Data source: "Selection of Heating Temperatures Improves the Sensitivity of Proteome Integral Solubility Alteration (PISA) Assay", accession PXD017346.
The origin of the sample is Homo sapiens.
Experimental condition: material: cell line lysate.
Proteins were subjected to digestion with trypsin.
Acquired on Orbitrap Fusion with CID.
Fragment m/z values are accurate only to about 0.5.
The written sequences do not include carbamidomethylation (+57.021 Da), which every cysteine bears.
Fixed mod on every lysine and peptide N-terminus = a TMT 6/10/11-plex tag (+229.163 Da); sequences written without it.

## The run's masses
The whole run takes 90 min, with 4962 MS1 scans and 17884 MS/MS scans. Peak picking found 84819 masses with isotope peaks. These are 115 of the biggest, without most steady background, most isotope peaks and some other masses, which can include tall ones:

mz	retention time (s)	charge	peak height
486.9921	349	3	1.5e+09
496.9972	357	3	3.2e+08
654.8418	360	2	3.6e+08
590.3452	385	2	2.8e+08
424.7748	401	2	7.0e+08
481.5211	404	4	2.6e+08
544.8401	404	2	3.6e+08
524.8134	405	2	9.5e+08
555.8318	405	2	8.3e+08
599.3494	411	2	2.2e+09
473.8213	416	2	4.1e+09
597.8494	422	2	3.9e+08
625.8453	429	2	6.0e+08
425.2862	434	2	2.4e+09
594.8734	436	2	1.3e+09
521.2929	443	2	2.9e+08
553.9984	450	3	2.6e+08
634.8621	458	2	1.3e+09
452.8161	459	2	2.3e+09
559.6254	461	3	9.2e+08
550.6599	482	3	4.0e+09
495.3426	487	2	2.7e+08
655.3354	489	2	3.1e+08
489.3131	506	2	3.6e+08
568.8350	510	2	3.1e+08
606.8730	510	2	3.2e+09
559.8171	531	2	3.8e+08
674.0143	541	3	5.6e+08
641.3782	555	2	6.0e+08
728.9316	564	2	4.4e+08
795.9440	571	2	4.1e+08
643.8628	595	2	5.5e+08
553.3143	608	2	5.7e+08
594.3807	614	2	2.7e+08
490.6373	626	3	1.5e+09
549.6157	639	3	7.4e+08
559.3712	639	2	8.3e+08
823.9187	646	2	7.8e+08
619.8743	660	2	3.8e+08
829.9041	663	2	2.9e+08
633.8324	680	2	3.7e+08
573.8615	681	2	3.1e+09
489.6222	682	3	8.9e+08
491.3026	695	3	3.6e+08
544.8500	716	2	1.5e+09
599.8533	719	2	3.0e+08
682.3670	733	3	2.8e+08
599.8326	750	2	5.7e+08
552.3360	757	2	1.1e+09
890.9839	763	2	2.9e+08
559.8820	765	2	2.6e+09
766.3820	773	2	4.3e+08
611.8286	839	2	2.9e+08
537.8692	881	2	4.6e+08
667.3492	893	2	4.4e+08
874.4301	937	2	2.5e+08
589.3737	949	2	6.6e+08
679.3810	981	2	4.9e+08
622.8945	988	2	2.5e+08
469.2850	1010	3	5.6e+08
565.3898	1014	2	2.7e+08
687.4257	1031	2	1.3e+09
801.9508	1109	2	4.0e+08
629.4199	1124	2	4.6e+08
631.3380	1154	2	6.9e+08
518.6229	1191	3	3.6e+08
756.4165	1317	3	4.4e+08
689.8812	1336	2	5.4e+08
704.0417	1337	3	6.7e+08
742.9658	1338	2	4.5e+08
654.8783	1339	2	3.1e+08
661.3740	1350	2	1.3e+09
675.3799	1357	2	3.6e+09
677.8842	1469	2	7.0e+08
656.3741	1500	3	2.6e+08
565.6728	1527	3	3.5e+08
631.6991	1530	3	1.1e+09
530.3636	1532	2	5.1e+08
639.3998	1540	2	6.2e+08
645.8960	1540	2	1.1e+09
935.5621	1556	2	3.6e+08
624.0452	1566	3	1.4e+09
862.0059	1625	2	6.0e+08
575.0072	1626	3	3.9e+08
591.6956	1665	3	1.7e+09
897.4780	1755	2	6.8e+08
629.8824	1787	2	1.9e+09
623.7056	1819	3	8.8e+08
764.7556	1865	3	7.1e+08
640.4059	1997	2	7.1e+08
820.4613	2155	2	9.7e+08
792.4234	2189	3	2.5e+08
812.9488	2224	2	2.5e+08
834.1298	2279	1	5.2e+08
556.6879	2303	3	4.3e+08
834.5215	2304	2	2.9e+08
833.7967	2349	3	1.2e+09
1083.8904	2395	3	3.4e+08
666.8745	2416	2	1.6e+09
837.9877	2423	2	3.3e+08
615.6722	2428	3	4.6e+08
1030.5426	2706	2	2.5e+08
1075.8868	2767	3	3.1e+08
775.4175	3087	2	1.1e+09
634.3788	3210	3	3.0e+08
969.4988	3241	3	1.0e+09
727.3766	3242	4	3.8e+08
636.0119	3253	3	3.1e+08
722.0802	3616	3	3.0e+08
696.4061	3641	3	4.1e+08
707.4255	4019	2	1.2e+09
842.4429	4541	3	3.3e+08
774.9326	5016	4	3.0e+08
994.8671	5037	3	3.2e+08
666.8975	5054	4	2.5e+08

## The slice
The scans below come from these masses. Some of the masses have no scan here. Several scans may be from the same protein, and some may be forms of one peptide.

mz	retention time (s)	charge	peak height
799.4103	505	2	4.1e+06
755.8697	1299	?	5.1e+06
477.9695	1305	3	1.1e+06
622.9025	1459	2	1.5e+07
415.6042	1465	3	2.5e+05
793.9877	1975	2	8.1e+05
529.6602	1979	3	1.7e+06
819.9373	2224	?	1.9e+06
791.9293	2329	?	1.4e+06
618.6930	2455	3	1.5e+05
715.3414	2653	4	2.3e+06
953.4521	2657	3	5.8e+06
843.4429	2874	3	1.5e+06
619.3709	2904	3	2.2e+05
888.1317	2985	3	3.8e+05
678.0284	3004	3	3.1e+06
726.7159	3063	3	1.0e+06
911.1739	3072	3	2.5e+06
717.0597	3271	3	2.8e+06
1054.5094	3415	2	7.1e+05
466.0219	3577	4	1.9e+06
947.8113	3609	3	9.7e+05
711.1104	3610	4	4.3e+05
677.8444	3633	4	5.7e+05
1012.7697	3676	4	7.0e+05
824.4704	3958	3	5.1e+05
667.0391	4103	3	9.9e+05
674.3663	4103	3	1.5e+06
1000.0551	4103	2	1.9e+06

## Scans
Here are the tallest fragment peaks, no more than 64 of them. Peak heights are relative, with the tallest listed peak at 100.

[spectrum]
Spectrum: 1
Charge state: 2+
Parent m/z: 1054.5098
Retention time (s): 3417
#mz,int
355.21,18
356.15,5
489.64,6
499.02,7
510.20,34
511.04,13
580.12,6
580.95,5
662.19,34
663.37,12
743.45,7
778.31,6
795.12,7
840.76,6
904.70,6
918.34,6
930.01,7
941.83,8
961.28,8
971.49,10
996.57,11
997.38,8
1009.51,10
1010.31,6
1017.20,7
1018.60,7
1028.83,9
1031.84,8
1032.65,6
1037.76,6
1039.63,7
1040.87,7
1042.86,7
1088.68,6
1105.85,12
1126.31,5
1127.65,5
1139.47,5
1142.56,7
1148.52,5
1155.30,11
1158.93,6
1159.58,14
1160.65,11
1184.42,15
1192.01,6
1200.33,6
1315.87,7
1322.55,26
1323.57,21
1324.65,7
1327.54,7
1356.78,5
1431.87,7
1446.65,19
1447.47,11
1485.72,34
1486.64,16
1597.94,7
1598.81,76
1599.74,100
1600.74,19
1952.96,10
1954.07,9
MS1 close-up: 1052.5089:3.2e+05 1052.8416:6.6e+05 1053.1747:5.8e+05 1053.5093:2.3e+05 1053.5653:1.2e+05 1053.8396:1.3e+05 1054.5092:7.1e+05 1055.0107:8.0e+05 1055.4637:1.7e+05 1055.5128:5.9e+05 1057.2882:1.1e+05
Best match: AVFDGNYYYYLPWAH, almost certain
Source protein: Myoferlin (MYOF, Q9NZM1)
Peak assignments:
- y4+, 510.20
- y4+ isotope, 511.04
- b4+, 662.19
- b4+ isotope, 663.37
- y14++, 904.70
- b7+, 996.57
- b7+ isotope, 997.38
- b8-NH3+, 1142.56
- b8+, 1159.58
- b8+ isotope, 1160.65
- b9+, 1322.55
- b9+ isotope, 1323.57
- y11+, 1446.65
- y11+ isotope, 1447.47
- b10+, 1485.72
- b10+ isotope, 1486.64
- b11+, 1598.81
- b14+, 1952.96
- b14+ isotope, 1954.07

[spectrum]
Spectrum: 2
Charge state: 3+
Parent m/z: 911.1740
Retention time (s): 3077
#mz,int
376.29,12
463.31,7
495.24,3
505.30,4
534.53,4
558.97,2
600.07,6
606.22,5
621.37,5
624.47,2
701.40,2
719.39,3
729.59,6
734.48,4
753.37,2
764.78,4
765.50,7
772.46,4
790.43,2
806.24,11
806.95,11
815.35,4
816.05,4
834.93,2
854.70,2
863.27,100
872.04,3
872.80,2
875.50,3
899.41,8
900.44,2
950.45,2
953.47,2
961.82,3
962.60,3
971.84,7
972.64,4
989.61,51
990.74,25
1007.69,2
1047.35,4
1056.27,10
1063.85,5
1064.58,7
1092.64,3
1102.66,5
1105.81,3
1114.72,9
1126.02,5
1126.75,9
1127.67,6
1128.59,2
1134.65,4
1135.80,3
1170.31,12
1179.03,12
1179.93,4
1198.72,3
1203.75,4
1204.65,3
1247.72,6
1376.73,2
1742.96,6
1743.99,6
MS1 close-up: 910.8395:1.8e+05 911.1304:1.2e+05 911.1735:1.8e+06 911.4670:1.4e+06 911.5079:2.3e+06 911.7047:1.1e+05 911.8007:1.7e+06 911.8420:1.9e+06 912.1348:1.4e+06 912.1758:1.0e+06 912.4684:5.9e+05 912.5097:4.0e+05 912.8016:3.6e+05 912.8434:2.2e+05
Best match: AVQLMQQVASN[+0.9840]GATLPSALSASK, highly likely
Source protein: BAR/IMD domain-containing adapter protein 2 (BAIAP2, Q9UQB8)
Peak assignments:
- y1+, 376.29
- y2+, 463.31
- y4+, 621.37
- b4-NH3+, 624.47
- b12++, 729.59
- y5+, 734.48
- b5+, 772.46
- b14-H2O++, 806.24
- b14++, 815.35
- b15-H2O++, 863.27
- b15++, 872.04
- y7-NH3+, 875.50
- y8+, 989.61
- y8+ isotope, 990.74
- b19++, 1056.27
- b22++, 1179.03
- b9+, 1198.72
- y10+, 1203.75
- y10+ isotope, 1204.65
- b15+, 1742.96
- b15+ isotope, 1743.99

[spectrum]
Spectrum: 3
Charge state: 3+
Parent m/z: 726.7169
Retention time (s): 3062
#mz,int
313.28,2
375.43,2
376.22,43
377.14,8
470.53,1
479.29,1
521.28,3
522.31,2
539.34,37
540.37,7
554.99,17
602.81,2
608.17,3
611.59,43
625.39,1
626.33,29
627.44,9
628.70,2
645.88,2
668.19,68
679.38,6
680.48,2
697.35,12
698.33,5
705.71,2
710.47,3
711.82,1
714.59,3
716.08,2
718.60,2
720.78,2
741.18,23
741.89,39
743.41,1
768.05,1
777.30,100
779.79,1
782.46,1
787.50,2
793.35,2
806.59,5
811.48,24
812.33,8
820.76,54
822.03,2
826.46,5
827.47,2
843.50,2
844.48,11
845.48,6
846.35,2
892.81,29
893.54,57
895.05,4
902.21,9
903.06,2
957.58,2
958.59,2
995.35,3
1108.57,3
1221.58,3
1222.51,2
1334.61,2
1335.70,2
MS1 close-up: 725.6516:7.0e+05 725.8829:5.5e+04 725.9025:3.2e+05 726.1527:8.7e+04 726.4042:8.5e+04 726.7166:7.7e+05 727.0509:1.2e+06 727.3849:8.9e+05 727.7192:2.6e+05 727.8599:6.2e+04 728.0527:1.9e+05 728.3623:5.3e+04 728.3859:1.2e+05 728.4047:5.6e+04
Best match: MNSSCADILLFASYK, almost certain
Source protein: Pre-mRNA-processing-splicing factor 8 (PRPF8, Q6P2Q9)
Peak assignments:
- y1+, 376.22
- y1+ isotope, 377.14
- y2-H2O+, 521.28
- y2+, 539.34
- y2+ isotope, 540.37
- b8++, 554.99
- b9++, 611.59
- y3+, 626.33
- y3+ isotope, 627.44
- b10++, 668.19
- y4-H2O+, 679.38
- y4-H2O+ isotope, 680.48
- y4+, 697.35
- y4+ isotope, 698.33
- b11++, 741.18
- b12++, 777.30
- b13-H2O++, 811.48
- b13++, 820.76
- y5-H2O+, 826.46
- y5+, 844.48
- y5+ isotope, 845.48
- b14-H2O++, 892.81
- b14++, 902.21
- b7+, 995.35
- b8+, 1108.57
- b9+, 1221.58
- b9+ isotope, 1222.51
- b10+, 1334.61

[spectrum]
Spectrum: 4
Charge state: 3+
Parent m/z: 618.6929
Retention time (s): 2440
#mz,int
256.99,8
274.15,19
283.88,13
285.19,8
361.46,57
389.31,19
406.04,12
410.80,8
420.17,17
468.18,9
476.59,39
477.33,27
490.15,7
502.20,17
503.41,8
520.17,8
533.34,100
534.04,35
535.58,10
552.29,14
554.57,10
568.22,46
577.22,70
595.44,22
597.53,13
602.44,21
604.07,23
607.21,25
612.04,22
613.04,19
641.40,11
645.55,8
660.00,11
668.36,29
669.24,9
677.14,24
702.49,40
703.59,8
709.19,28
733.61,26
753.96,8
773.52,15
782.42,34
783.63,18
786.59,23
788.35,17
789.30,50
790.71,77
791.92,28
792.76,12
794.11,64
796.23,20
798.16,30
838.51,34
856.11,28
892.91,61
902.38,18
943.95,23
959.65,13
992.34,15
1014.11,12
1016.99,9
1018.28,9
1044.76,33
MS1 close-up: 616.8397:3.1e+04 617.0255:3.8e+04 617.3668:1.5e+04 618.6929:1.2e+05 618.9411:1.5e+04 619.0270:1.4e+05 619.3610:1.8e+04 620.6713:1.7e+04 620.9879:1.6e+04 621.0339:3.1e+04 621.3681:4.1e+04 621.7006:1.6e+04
Best match: SHLATVNLSSLLDVR, almost certain
Source protein: Hematopoietic SH2 domain-containing protein (HSH2D, Q96JZ2)
Peak assignments:
- y2-NH3+, 256.99
- y2+, 274.15
- y3+, 389.31
- b7++, 476.59
- y4+, 502.20
- b8++, 533.34
- b9++, 577.22
- b11++, 677.14
- y6+, 702.49
- y6+ isotope, 703.59
- b12++, 733.61
- y7+, 789.30
- b6+, 838.51
- y8+, 902.38

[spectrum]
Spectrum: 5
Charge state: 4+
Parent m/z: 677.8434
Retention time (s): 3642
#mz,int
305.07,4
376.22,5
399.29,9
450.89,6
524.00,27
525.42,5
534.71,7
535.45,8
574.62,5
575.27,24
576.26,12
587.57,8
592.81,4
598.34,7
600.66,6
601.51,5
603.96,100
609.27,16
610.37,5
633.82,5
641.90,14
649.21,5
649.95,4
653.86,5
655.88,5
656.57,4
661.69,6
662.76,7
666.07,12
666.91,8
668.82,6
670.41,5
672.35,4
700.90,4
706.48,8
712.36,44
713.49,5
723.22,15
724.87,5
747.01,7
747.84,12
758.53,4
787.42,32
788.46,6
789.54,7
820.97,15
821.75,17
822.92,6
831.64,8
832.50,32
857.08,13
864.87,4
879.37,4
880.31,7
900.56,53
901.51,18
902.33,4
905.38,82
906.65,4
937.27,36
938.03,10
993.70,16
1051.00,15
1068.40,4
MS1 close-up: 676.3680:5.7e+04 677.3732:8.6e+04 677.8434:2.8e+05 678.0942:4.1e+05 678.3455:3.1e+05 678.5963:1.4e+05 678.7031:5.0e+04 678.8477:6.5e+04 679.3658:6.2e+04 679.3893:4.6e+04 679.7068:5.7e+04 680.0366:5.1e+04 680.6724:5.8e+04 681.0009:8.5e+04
Best match: TEDPDLPAFYFDPLINPISHR and a sodium ion in place of a proton (+21.982 Da), position not fixed by the fragments, highly likely
Source protein: Pre-mRNA-processing-splicing factor 8 (PRPF8, Q6P2Q9)
Peak assignments:
- y3+, 399.29
- y9++, 524.00
- b3+, 575.27
- b3+ isotope, 576.26
- y15+++, 603.96
- y5+, 609.27
- y5+ isotope, 610.37
- y11++, 666.07
- b4+, 672.35
- y18+++, 712.36
- y6+, 723.22
- y12++, 747.84
- b5+, 787.42
- b5+ isotope, 788.46
- y13++, 820.97
- b6+, 900.56
- b6+ isotope, 901.51
- y15++, 905.38
- b14++, 937.27
- b15++, 993.70
- b16++, 1051.00

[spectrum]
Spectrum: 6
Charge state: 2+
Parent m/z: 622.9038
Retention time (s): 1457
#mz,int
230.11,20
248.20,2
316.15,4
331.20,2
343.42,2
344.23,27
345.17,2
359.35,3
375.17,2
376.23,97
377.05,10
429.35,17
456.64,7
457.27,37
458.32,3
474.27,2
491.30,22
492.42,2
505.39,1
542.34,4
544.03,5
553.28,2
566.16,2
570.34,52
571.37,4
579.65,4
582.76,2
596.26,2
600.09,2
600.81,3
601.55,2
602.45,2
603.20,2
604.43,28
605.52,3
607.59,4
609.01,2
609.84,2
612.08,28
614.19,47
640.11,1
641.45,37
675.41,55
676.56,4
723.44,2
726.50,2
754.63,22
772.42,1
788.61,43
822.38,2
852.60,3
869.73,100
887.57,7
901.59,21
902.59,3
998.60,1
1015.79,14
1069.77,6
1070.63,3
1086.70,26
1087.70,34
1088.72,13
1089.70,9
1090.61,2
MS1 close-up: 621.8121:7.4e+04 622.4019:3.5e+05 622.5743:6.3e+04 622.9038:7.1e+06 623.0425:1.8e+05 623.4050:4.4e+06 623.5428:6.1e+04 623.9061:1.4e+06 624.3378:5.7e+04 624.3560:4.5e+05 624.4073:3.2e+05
Best match: NLLALDK, highly likely
Source protein: Myoferlin (MYOF, Q9NZM1)
Peak assignments:
- a1+, 316.15
- b1+, 344.23
- y1-NH3+, 359.35
- y1+, 376.23
- y1+ isotope, 377.05
- a2+, 429.35
- b2+, 457.27
- b2+ isotope, 458.32
- y2+, 491.30
- y2+ isotope, 492.42
- a3+, 542.34
- b3+, 570.34
- b3+ isotope, 571.37
- y3+, 604.43
- y3+ isotope, 605.52
- precursor-H2O++, 614.19
- b4+, 641.45
- y4+, 675.41
- y4+ isotope, 676.56
- b5+, 754.63
- y5+, 788.61
- b6-NH3+, 852.60
- b6+, 869.73
- y6+, 901.59
- y6+ isotope, 902.59

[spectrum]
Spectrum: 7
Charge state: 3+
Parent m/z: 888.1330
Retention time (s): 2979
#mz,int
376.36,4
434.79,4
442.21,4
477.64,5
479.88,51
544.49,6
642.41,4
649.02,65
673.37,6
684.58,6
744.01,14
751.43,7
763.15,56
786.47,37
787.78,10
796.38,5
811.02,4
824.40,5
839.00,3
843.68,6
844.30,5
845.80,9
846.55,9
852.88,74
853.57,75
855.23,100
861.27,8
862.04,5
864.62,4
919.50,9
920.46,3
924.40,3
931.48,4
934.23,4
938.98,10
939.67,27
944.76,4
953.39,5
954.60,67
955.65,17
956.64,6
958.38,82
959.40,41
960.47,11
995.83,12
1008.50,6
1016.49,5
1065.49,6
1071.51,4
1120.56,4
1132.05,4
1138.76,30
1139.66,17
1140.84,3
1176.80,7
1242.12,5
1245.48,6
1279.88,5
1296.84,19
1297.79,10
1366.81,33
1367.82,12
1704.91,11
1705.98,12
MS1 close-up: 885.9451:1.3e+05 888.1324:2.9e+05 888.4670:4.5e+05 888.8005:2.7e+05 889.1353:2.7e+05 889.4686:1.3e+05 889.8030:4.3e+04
Best match: AGSVELPAPSPMPQLPPDTLEMR, almost certain
Source protein: Ribonuclease P protein subunit p25-like protein (RPP25L, Q8N5L8)
Peak assignments:
- y8++, 479.88
- b4+, 544.49
- y11++, 649.02
- b5+, 673.37
- y13++, 763.15
- b6+, 786.47
- b14-H2O++, 787.78
- b14++, 796.38
- y15-H2O++, 845.80
- b15++, 852.88
- y15++, 855.23
- y7+, 861.27
- y17++, 938.98
- b8+, 954.60
- b8+ isotope, 955.65
- y8+, 958.38
- y8+ isotope, 959.40
- y18++, 995.83
- y9+, 1071.51
- b10-H2O+, 1120.56
- b10+, 1138.76
- b10+ isotope, 1139.66
- y11+, 1296.84
- y11+ isotope, 1297.79
- b12+, 1366.81
- b12+ isotope, 1367.82
- b15+, 1704.91
- b15+ isotope, 1705.98

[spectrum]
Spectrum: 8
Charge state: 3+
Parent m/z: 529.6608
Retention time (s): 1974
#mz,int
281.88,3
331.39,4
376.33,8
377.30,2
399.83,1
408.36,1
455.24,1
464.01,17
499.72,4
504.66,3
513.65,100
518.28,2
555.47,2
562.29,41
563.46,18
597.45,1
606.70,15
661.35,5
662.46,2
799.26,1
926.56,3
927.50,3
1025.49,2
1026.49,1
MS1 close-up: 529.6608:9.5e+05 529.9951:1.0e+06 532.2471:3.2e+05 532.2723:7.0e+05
Best match: ILVDQQVWK, almost certain
Source protein: FAST kinase domain-containing protein 2, mitochondrial (FASTKD2, Q9NYY8)
Peak assignments:
- y2++, 281.88
- y3++, 331.39
- y1+, 376.33
- y1+ isotope, 377.30
- b6++, 464.01
- b7++, 513.65
- b3+, 555.47
- y2+, 562.29
- y2+ isotope, 563.46
- b8++, 606.70
- y3+, 661.35
- y3+ isotope, 662.46
- b6+, 926.56

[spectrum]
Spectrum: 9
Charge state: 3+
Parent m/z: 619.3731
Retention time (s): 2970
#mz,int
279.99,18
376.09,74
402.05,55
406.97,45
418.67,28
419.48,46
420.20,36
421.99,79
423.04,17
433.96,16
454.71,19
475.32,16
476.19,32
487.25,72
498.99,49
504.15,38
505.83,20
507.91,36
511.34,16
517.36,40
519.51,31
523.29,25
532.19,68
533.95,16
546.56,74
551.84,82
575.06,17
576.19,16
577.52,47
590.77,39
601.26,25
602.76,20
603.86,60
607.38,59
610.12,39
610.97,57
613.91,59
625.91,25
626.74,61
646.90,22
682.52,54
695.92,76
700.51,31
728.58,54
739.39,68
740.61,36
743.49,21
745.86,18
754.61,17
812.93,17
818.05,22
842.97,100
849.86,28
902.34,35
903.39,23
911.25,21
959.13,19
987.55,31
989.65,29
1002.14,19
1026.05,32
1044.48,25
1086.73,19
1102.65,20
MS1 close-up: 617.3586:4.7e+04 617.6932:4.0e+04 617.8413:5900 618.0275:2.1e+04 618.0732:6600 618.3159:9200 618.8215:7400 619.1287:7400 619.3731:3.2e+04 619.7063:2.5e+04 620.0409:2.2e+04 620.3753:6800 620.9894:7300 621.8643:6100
Best match: GDDLIVFLHIQK, almost certain
Source protein: Heparan-sulfate 6-O-sulfotransferase 2 (HS6ST2, Q96MM7)
Peak assignments:
- y1+, 376.09
- b2+, 402.05
- b6++, 421.99
- y2+, 504.15
- y6++, 507.91
- b8++, 551.84
- y8++, 613.91

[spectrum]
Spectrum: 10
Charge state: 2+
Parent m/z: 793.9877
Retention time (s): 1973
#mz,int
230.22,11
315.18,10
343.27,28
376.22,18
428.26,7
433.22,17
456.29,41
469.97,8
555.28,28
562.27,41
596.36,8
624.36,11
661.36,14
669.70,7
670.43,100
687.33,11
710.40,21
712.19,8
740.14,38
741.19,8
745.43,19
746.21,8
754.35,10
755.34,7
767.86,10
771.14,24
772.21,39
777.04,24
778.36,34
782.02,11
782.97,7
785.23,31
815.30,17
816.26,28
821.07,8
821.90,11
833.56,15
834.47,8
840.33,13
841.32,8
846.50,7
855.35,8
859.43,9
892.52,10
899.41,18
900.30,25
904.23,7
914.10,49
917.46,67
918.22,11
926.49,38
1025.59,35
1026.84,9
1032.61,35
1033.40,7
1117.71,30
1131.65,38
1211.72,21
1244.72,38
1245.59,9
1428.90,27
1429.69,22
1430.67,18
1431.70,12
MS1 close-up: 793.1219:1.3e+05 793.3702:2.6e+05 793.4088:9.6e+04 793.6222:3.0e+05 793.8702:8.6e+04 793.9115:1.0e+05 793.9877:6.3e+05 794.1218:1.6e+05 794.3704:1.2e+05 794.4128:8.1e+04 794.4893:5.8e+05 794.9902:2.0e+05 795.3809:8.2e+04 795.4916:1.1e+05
The same neutral mass as scan 8, at another charge and at about the same time. The peaks in common include that scan's b3+, b6+, y1+, y2+ and y3+.
Best match: ILVDQQVWK, almost certain
Source protein: FAST kinase domain-containing protein 2, mitochondrial (FASTKD2, Q9NYY8)
Peak assignments:
- a1+, 315.18
- b1+, 343.27
- y1+, 376.22
- a2+, 428.26
- b2+, 456.29
- b3+, 555.28
- y2+, 562.27
- y3+, 661.36
- b4+, 670.43
- precursor-H2O++, 785.23
- y5+, 917.46
- b6+, 926.49
- b7+, 1025.59
- y6+, 1032.61
- y7+, 1131.65
- b8+, 1211.72
- y8+, 1244.72
- y8+ isotope, 1245.59

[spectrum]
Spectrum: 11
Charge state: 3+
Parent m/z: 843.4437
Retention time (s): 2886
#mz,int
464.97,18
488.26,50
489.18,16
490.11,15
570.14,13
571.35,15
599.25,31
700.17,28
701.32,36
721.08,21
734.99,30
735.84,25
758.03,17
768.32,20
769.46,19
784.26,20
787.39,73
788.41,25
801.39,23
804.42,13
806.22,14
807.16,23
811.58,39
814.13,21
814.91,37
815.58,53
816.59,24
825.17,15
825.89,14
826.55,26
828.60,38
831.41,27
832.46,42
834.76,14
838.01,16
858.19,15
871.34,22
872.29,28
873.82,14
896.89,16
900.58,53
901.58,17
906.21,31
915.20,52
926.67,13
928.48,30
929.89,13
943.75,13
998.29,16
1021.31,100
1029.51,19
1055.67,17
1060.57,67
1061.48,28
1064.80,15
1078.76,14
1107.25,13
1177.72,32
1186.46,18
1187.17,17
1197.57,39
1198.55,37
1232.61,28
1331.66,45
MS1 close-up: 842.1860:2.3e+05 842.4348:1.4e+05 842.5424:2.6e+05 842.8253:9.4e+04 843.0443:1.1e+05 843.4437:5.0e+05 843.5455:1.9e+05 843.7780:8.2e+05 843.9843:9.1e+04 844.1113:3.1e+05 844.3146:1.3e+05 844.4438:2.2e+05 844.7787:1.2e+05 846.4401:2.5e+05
Best match: SLASLNLSGCVHCLSPDSLLR, almost certain
Source protein: F-box/LRR-repeat protein 18 (FBXL18, Q96ME1)
Peak assignments:
- y4+, 488.26
- y4+ isotope, 489.18
- y10++, 599.25
- b5+, 701.32
- b12++, 734.99
- y7+, 787.39
- y7+ isotope, 788.41
- b13++, 814.91
- b14++, 871.34
- y8+, 900.58
- y8+ isotope, 901.58
- b15++, 915.20
- b7+, 928.48
- b17++, 1021.31
- y9+, 1060.57
- y9+ isotope, 1061.48
- b18++, 1064.80
- b20++, 1177.72
- y10+, 1197.57
- y10+ isotope, 1198.55
- b10+, 1232.61
- b11+, 1331.66

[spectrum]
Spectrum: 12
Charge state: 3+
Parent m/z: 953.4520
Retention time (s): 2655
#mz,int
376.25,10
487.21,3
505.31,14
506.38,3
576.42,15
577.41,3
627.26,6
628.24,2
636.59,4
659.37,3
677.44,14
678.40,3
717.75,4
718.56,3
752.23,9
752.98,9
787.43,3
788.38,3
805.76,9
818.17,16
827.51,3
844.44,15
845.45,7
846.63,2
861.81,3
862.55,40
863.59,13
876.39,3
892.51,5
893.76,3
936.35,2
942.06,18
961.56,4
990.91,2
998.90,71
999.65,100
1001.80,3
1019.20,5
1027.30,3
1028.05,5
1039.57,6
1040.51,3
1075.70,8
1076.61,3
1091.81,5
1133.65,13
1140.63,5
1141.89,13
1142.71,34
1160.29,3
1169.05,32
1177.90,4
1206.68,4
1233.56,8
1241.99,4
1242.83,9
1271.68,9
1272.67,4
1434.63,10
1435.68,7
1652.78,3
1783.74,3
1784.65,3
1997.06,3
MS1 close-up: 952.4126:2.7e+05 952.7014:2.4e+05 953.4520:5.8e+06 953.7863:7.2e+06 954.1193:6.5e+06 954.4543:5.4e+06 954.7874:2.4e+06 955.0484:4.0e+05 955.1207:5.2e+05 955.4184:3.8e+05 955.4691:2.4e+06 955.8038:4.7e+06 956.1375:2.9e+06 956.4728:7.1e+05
Best match: QICNMYTMYSMMNVGQTAEK, almost certain
Source protein: Nucleus accumbens-associated protein 1 (NACC1, Q96RE7)
Peak assignments:
- y1+, 376.25
- y2+, 505.31
- y2+ isotope, 506.38
- y3+, 576.42
- y3+ isotope, 577.41
- y4-H2O+, 659.37
- y4+, 677.44
- y4+ isotope, 678.40
- b10-H2O++, 752.23
- y5-H2O+, 787.43
- y5+, 805.76
- b11-H2O++, 818.17
- y6-H2O+, 844.44
- y6+, 862.55
- y6+ isotope, 863.59
- b5+, 876.39
- b12++, 892.51
- y7+, 961.56
- b14++, 998.90
- b6+, 1039.57
- b6+ isotope, 1040.51
- y8+, 1075.70
- y8+ isotope, 1076.61
- b16++, 1091.81
- b7+, 1140.63
- b17++, 1141.89
- b18++, 1177.90
- y9+, 1206.68
- b8+, 1271.68
- b8+ isotope, 1272.67
- b9+, 1434.63
- b9+ isotope, 1435.68
- b11+, 1652.78
- b12+, 1783.74
- b12+ isotope, 1784.65
- b14+, 1997.06

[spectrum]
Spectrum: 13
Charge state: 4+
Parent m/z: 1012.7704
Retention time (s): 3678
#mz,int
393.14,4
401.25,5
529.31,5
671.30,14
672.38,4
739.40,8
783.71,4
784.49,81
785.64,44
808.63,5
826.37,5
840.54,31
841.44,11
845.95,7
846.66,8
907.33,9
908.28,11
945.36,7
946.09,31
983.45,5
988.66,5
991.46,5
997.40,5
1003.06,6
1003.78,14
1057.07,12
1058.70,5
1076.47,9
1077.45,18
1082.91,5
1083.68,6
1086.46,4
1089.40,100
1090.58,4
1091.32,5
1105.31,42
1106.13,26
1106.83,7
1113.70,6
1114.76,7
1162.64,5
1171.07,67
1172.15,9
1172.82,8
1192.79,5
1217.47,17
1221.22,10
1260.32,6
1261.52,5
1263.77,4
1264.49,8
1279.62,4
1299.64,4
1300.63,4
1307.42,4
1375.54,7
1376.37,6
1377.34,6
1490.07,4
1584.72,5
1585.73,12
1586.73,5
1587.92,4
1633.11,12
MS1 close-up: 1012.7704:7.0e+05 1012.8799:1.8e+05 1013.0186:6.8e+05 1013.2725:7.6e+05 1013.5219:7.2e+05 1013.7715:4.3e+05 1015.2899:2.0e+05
Best match: EAVAALPPDVTTQSVMGFDPLPPSDTIYSYVRPER, highly likely
Source protein: Ribosome quality control complex subunit TCF25 (TCF25, Q9BQ70)
Peak assignments:
- y3+, 401.25
- b3+, 529.31
- b5+, 671.30
- b5+ isotope, 672.38
- b6+, 784.49
- b6+ isotope, 785.64
- y14++, 840.54
- y17++, 1003.06
- y18++, 1076.47
- y19++, 1105.31
- y20++, 1171.07
- b10+, 1192.79
- y22++, 1263.77
- y29++, 1633.11

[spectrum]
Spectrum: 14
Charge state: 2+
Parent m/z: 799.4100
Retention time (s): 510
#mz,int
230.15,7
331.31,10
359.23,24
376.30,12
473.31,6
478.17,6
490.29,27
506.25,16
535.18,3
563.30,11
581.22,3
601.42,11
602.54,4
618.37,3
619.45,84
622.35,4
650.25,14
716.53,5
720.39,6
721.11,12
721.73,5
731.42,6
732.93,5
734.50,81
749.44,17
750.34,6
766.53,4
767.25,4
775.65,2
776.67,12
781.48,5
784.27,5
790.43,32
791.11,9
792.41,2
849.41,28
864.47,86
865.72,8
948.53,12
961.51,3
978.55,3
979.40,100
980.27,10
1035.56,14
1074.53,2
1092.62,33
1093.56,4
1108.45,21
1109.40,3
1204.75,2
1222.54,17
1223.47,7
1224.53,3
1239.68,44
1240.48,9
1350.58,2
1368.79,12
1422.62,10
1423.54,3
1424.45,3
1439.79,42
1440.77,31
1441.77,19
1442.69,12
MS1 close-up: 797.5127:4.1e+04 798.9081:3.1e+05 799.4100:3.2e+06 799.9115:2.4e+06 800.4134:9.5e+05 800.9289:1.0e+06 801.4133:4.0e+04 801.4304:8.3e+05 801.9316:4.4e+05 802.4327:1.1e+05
Best match: EFGSVDDENK, almost certain
Source protein: Kinesin light chain 1 (KLC1, Q07866)
Peak assignments:
- a1+, 331.31
- b1+, 359.23
- y1+, 376.30
- y2-NH3+, 473.31
- a2+, 478.17
- y2+, 490.29
- b2+, 506.25
- a3+, 535.18
- b3+, 563.30
- y3-H2O+, 601.42
- y3-H2O+ isotope, 602.54
- y3+, 619.45
- a4+, 622.35
- b4+, 650.25
- y4-H2O+, 716.53
- b5-H2O+, 731.42
- y4+, 734.50
- b5+, 749.44
- b5+ isotope, 750.34
- precursor-H2O++, 790.43
- y5+, 849.41
- b6+, 864.47
- y6+, 948.53
- b7-H2O+, 961.51
- b7+, 979.40
- b7+ isotope, 980.27
- y7+, 1035.56
- y8-H2O+, 1074.53
- y8+, 1092.62
- y8+ isotope, 1093.56
- b8+, 1108.45
- b8+ isotope, 1109.40
- b9+, 1222.54
- b9+ isotope, 1223.47
- y9+, 1239.68
- y9+ isotope, 1240.48

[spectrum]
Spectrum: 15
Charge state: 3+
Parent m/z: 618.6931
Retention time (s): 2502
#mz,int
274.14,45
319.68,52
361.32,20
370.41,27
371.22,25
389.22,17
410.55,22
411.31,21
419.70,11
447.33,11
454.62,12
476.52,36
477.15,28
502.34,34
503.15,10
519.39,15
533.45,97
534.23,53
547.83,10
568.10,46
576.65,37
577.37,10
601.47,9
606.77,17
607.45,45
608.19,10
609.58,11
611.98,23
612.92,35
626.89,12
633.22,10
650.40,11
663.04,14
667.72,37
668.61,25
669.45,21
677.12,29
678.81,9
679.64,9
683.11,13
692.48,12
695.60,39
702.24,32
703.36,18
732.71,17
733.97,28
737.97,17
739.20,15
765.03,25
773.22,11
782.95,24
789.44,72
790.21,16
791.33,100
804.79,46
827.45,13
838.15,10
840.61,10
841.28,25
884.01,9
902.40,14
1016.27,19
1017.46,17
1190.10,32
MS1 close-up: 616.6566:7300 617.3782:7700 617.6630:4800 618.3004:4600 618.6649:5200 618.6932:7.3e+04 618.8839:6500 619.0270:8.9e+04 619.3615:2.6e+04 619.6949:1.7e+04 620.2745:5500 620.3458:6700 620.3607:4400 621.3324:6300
Same precursor as scan 4. Recurring here: scan 4's b8++, b11++, y2+, y3+, y4+, y6+, y7+ and y8+.
Best match: SHLATVNLSSLLDVR, almost certain
Source protein: Hematopoietic SH2 domain-containing protein (HSH2D, Q96JZ2)
Peak assignments:
- y2+, 274.14
- b4++, 319.68
- b5++, 370.41
- y3+, 389.22
- b6++, 419.70
- b7++, 476.52
- y4+, 502.34
- y4+ isotope, 503.15
- b8++, 533.45
- b9++, 576.65
- precursor-H2O+++, 612.92
- b11++, 677.12
- y6+, 702.24
- y6+ isotope, 703.36
- y7+, 789.44
- b13++, 791.33
- b14++, 840.61
- y8+, 902.40

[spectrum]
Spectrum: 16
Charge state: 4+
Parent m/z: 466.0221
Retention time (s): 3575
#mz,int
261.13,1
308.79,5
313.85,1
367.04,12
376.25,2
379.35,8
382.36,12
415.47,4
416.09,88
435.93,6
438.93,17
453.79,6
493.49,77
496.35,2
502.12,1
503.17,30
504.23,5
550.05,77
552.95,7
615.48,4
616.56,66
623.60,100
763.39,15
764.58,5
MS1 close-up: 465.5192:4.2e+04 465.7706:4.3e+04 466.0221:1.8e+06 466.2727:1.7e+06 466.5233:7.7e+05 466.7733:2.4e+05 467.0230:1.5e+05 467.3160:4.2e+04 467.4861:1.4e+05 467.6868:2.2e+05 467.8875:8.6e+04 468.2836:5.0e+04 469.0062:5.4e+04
Best match: DTGIFLDLMHLK, almost certain
Source protein: X-ray repair cross-complementing protein 6 (XRCC6, P12956)
Peak assignments:
- y7+++, 367.04
- y1+, 376.25
- y4++, 379.35
- b5++, 382.36
- y8+++, 416.09
- y5++, 435.93
- b6++, 438.93
- y9+++, 453.79
- y6++, 493.49
- b7++, 496.35
- b3+, 503.17
- b3+ isotope, 504.23
- y7++, 550.05
- b8++, 552.95
- b4+, 616.56
- y8++, 623.60
- b5+, 763.39
- b5+ isotope, 764.58

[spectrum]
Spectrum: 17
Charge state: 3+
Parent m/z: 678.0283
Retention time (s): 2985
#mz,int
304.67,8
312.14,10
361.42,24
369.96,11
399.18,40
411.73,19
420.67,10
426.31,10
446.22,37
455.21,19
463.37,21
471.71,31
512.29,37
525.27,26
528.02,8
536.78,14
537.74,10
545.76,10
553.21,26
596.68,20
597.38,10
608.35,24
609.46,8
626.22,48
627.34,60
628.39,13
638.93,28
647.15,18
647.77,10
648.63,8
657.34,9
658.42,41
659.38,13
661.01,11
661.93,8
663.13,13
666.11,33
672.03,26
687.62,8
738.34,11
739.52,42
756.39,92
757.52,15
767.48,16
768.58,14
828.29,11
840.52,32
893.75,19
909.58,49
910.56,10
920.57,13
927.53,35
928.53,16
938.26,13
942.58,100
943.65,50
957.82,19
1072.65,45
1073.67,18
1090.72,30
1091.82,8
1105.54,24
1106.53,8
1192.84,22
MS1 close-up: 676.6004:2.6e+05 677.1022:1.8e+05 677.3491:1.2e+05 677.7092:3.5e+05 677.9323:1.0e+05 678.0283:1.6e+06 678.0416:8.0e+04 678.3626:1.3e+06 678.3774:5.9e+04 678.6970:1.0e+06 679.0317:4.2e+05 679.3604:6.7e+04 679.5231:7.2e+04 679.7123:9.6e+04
Best match: PVVTLTSYWEDISHR, almost certain
Source protein: Myoferlin (MYOF, Q9NZM1)
Peak assignments:
- y2+, 312.14
- y3+, 399.18
- b2+, 426.31
- y7++, 471.71
- y4+, 512.29
- b3+, 525.27
- b8++, 545.76
- y8++, 553.21
- y9++, 596.68
- b4-H2O+, 608.35
- b4-H2O+ isotope, 609.46
- y5+, 627.34
- y5+ isotope, 628.39
- y10++, 647.77
- precursor-H2O+++, 672.03
- y6-H2O+, 738.34
- b5+, 739.52
- y6+, 756.39
- y6+ isotope, 757.52
- b6+, 840.52
- b7-H2O+, 909.58
- b7-H2O+ isotope, 910.56
- b14-H2O++, 920.57
- b7+, 927.53
- b7+ isotope, 928.53
- y7+, 942.58
- y7+ isotope, 943.65
- b8-H2O+, 1072.65
- b8-H2O+ isotope, 1073.67
- b8+, 1090.72
- b8+ isotope, 1091.82
- y8+, 1105.54
- y8+ isotope, 1106.53

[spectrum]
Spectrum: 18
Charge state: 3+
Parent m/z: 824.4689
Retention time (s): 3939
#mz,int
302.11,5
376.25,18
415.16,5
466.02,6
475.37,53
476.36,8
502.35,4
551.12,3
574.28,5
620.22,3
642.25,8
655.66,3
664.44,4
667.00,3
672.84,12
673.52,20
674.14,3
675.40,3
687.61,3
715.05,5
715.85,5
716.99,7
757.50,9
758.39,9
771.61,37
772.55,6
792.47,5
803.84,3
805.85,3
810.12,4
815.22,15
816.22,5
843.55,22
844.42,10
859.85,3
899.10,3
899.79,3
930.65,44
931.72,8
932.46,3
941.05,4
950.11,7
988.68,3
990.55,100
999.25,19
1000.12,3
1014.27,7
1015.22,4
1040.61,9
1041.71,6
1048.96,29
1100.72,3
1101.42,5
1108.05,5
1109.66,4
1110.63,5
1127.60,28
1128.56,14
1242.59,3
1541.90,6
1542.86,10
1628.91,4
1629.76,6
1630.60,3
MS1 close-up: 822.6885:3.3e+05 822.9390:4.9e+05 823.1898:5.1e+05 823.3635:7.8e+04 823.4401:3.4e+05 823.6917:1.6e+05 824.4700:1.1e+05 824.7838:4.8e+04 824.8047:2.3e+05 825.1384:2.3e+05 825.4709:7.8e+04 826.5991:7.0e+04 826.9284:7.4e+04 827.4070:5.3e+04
Best match: LEAVDPWSPFGISPATVVK, almost certain
Source protein: Scm-like with four MBT domains protein 1 (SFMBT1, Q9UHJ3)
Peak assignments:
- y1+, 376.25
- y2+, 475.37
- y2+ isotope, 476.36
- y11++, 672.84
- y4+, 675.40
- b11++, 715.05
- b5+, 757.50
- b12++, 771.61
- b13++, 815.22
- y6+, 843.55
- y6+ isotope, 844.42
- b15++, 899.10
- y7+, 930.65
- y7+ isotope, 931.72
- b17++, 999.25
- b7+, 1040.61
- b7+ isotope, 1041.71
- b18++, 1048.96
- y9+, 1100.72
- b8-H2O+, 1109.66
- b8+, 1127.60
- b8+ isotope, 1128.56
- b12+, 1541.90
- b13+, 1628.91

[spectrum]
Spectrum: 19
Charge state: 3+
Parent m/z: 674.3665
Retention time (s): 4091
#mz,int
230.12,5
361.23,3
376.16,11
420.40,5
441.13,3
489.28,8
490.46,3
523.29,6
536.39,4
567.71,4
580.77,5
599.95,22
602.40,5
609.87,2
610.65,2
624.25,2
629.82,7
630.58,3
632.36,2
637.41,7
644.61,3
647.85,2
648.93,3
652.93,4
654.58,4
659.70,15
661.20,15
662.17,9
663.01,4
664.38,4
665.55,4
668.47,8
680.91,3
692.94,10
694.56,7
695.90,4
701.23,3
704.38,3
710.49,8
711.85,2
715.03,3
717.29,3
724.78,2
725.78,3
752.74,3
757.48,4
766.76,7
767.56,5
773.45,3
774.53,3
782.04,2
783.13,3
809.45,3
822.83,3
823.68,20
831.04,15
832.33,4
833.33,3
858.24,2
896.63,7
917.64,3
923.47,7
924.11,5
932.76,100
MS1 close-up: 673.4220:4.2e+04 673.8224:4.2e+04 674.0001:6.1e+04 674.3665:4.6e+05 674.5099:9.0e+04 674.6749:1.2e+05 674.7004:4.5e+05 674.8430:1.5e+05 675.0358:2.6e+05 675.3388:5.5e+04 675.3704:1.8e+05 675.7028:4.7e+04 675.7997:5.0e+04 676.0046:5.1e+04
Best match: no reliable match

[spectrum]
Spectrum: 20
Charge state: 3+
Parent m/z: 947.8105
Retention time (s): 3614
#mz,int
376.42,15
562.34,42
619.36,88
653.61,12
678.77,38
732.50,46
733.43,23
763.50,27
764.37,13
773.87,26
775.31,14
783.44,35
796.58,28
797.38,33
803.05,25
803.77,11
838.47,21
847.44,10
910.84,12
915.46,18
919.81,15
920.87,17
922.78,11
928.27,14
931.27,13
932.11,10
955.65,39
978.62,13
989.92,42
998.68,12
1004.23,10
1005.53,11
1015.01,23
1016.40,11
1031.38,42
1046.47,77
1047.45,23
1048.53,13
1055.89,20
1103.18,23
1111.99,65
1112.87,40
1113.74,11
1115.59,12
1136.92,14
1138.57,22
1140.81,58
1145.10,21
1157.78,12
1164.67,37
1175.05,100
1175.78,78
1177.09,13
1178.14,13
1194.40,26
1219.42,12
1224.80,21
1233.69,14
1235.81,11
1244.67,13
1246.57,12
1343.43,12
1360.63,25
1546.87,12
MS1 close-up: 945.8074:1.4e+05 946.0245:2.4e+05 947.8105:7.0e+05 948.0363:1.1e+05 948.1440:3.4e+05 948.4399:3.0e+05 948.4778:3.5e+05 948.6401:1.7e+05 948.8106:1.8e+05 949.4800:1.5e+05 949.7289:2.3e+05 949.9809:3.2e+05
Best match: AMEELQDQEGWEYASLIGWK, almost certain
Source protein: Myoferlin (MYOF, Q9NZM1)
Peak assignments:
- y2+, 562.34
- y3+, 619.36
- y4+, 732.50
- y4+ isotope, 733.43
- b11++, 773.87
- b12++, 838.47
- b13++, 919.81
- b14++, 955.65
- b15-H2O++, 989.92
- b7+, 1046.47
- b7+ isotope, 1047.45
- b17-H2O++, 1103.18
- b17++, 1111.99
- b18++ or y17++, 1140.81
- b19-H2O++, 1224.80
- b19++, 1233.69
- b10+, 1360.63

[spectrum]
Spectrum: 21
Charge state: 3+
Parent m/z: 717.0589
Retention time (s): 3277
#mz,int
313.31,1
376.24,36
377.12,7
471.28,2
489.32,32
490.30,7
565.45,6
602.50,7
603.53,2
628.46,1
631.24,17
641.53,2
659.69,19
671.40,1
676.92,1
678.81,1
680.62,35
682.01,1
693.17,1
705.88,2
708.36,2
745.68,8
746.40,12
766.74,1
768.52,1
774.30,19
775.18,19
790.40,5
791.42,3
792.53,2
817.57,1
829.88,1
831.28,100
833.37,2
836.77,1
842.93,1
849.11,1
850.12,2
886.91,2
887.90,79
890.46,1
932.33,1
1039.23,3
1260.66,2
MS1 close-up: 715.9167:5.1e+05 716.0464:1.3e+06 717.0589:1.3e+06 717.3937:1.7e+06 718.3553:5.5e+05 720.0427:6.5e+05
Best match: ESGPLESEAMVMGILK, almost certain
Source protein: DIS3-like exonuclease 2 (DIS3L2, Q8IYB7)
Peak assignments:
- y1+, 376.24
- y1+ isotope, 377.12
- y2+, 489.32
- y2+ isotope, 490.30
- b9++, 565.45
- y3+, 602.50
- y3+ isotope, 603.53
- b10++, 631.24
- y4+, 659.69
- b11++, 680.62
- b12++, 745.68
- b13++, 774.30
- y12++, 775.18
- y5+, 790.40
- y5+ isotope, 791.42
- b14++, 831.28
- b15++, 887.90

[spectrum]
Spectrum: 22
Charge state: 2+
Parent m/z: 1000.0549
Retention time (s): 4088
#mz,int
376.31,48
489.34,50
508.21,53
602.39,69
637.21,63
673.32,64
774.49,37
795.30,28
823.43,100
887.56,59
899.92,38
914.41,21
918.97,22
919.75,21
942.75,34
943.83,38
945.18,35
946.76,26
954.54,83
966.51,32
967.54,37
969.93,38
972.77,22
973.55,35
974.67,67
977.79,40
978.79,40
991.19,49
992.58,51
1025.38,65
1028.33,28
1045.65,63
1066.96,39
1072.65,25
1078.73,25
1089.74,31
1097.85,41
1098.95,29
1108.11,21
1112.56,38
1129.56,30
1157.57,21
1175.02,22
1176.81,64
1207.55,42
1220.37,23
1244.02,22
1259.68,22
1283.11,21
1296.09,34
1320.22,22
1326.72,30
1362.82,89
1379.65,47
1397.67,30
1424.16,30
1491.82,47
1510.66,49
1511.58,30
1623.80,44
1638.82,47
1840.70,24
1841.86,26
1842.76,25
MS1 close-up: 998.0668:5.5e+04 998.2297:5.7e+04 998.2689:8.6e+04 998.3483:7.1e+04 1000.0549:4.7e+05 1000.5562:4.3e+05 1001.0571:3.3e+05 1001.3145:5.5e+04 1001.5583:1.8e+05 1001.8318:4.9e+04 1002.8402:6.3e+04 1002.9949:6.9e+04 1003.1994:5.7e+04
Best match: MFEGEMASLTAILK, almost certain
Source protein: Ketosamine-3-kinase (FN3KRP, Q9HA64)
Peak assignments:
- y1+, 376.31
- y2+, 489.34
- b2+, 508.21
- y3+, 602.39
- b3+, 637.21
- y4+, 673.32
- y5+, 774.49
- a5+, 795.30
- b5+, 823.43
- y6+, 887.56
- b6+, 954.54
- y7+, 974.67
- precursor-H2O++, 991.19
- b7+, 1025.38
- y8+, 1045.65
- b8+, 1112.56
- y9+, 1176.81
- b9-H2O+, 1207.55
- b10+, 1326.72
- y11+, 1362.82
- b11-H2O+, 1379.65
- b11+, 1397.67
- y12+, 1491.82
- b12+, 1510.66
- b12+ isotope, 1511.58
- b13+, 1623.80
- y13+, 1638.82

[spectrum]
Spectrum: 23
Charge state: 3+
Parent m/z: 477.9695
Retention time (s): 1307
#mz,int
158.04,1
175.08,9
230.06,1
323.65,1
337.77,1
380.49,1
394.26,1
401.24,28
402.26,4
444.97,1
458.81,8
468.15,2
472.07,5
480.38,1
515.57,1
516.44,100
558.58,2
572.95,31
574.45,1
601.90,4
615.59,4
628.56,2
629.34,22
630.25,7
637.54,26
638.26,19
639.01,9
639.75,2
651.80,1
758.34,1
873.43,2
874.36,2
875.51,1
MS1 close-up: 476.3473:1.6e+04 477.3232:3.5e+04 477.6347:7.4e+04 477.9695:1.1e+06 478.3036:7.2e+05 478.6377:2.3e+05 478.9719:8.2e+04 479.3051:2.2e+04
Best match: SKLEDLLR, almost certain
Source protein: X-ray repair cross-complementing protein 6 (XRCC6, P12956)
Peak assignments:
- y1+, 175.08
- y3+, 401.24
- y3+ isotope, 402.26
- b4++, 458.81
- precursor-H2O+++, 472.07
- b5++ or y4+, 516.44
- b6++, 572.95
- b7++, 629.34

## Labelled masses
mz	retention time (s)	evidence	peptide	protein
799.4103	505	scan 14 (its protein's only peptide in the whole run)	EFGSVDDENK	KLC1 (rests on one peptide)
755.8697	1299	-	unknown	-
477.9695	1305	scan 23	SKLEDLLR	XRCC6
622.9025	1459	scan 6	NLLALDK	MYOF
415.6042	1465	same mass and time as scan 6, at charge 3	NLLALDK	MYOF
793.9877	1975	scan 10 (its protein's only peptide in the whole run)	ILVDQQVWK	FASTKD2 (rests on one peptide)
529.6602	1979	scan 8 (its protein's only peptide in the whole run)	ILVDQQVWK	FASTKD2 (rests on one peptide)
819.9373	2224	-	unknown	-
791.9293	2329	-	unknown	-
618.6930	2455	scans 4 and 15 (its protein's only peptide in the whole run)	SHLATVNLSSLLDVR	HSH2D (rests on one peptide)
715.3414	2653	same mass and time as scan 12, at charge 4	QICNMYTMYSMMNVGQTAEK	NACC1
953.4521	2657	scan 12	QICNMYTMYSMMNVGQTAEK	NACC1
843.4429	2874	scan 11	SLASLNLSGCVHCLSPDSLLR	FBXL18
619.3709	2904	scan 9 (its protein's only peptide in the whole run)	GDDLIVFLHIQK	HS6ST2 (rests on one peptide)
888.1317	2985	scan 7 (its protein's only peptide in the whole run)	AGSVELPAPSPMPQLPPDTLEMR	RPP25L (rests on one peptide)
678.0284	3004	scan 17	PVVTLTSYWEDISHR	MYOF
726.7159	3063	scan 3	MNSSCADILLFASYK	PRPF8
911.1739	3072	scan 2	AVQLMQQVASN[+0.9840]GATLPSALSASK	BAIAP2
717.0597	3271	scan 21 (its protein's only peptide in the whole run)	ESGPLESEAMVMGILK	DIS3L2 (rests on one peptide)
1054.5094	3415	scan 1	AVFDGNYYYYLPWAH	MYOF
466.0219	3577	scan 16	DTGIFLDLMHLK	XRCC6
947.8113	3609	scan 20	AMEELQDQEGWEYASLIGWK	MYOF
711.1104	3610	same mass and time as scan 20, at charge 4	AMEELQDQEGWEYASLIGWK	MYOF
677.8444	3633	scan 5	TEDPDLPAFYFDPLINPISHR with a sodium ion in place of a proton (+21.982 Da) (unlocalised)	PRPF8
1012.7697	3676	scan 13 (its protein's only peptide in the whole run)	EAVAALPPDVTTQSVMGFDPLPPSDTIYSYVRPER	TCF25 (rests on one peptide)
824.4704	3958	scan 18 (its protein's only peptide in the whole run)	LEAVDPWSPFGISPATVVK	SFMBT1 (rests on one peptide)
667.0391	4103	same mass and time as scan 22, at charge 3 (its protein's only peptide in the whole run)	MFEGEMASLTAILK	FN3KRP (rests on one peptide)
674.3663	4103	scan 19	unknown	-
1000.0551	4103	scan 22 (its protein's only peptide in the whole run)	MFEGEMASLTAILK	FN3KRP (rests on one peptide)

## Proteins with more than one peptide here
- Scans 1, 6, 17 and 20: 4 peptides of Myoferlin (MYOF, Q9NZM1). These scans cover residues 622-636, 639-653, 1041-1060 and 1150-1156 of its 2061 residues.
- Scans 3 and 5: 2 peptides of Pre-mRNA-processing-splicing factor 8 (PRPF8, Q6P2Q9). These scans cover residues 342-362 and 1622-1636 of its 2335 residues.
- Scans 16 and 23: 2 peptides of X-ray repair cross-complementing protein 6 (XRCC6, P12956). These scans cover residues 195-206 and 237-244 of its 609 residues.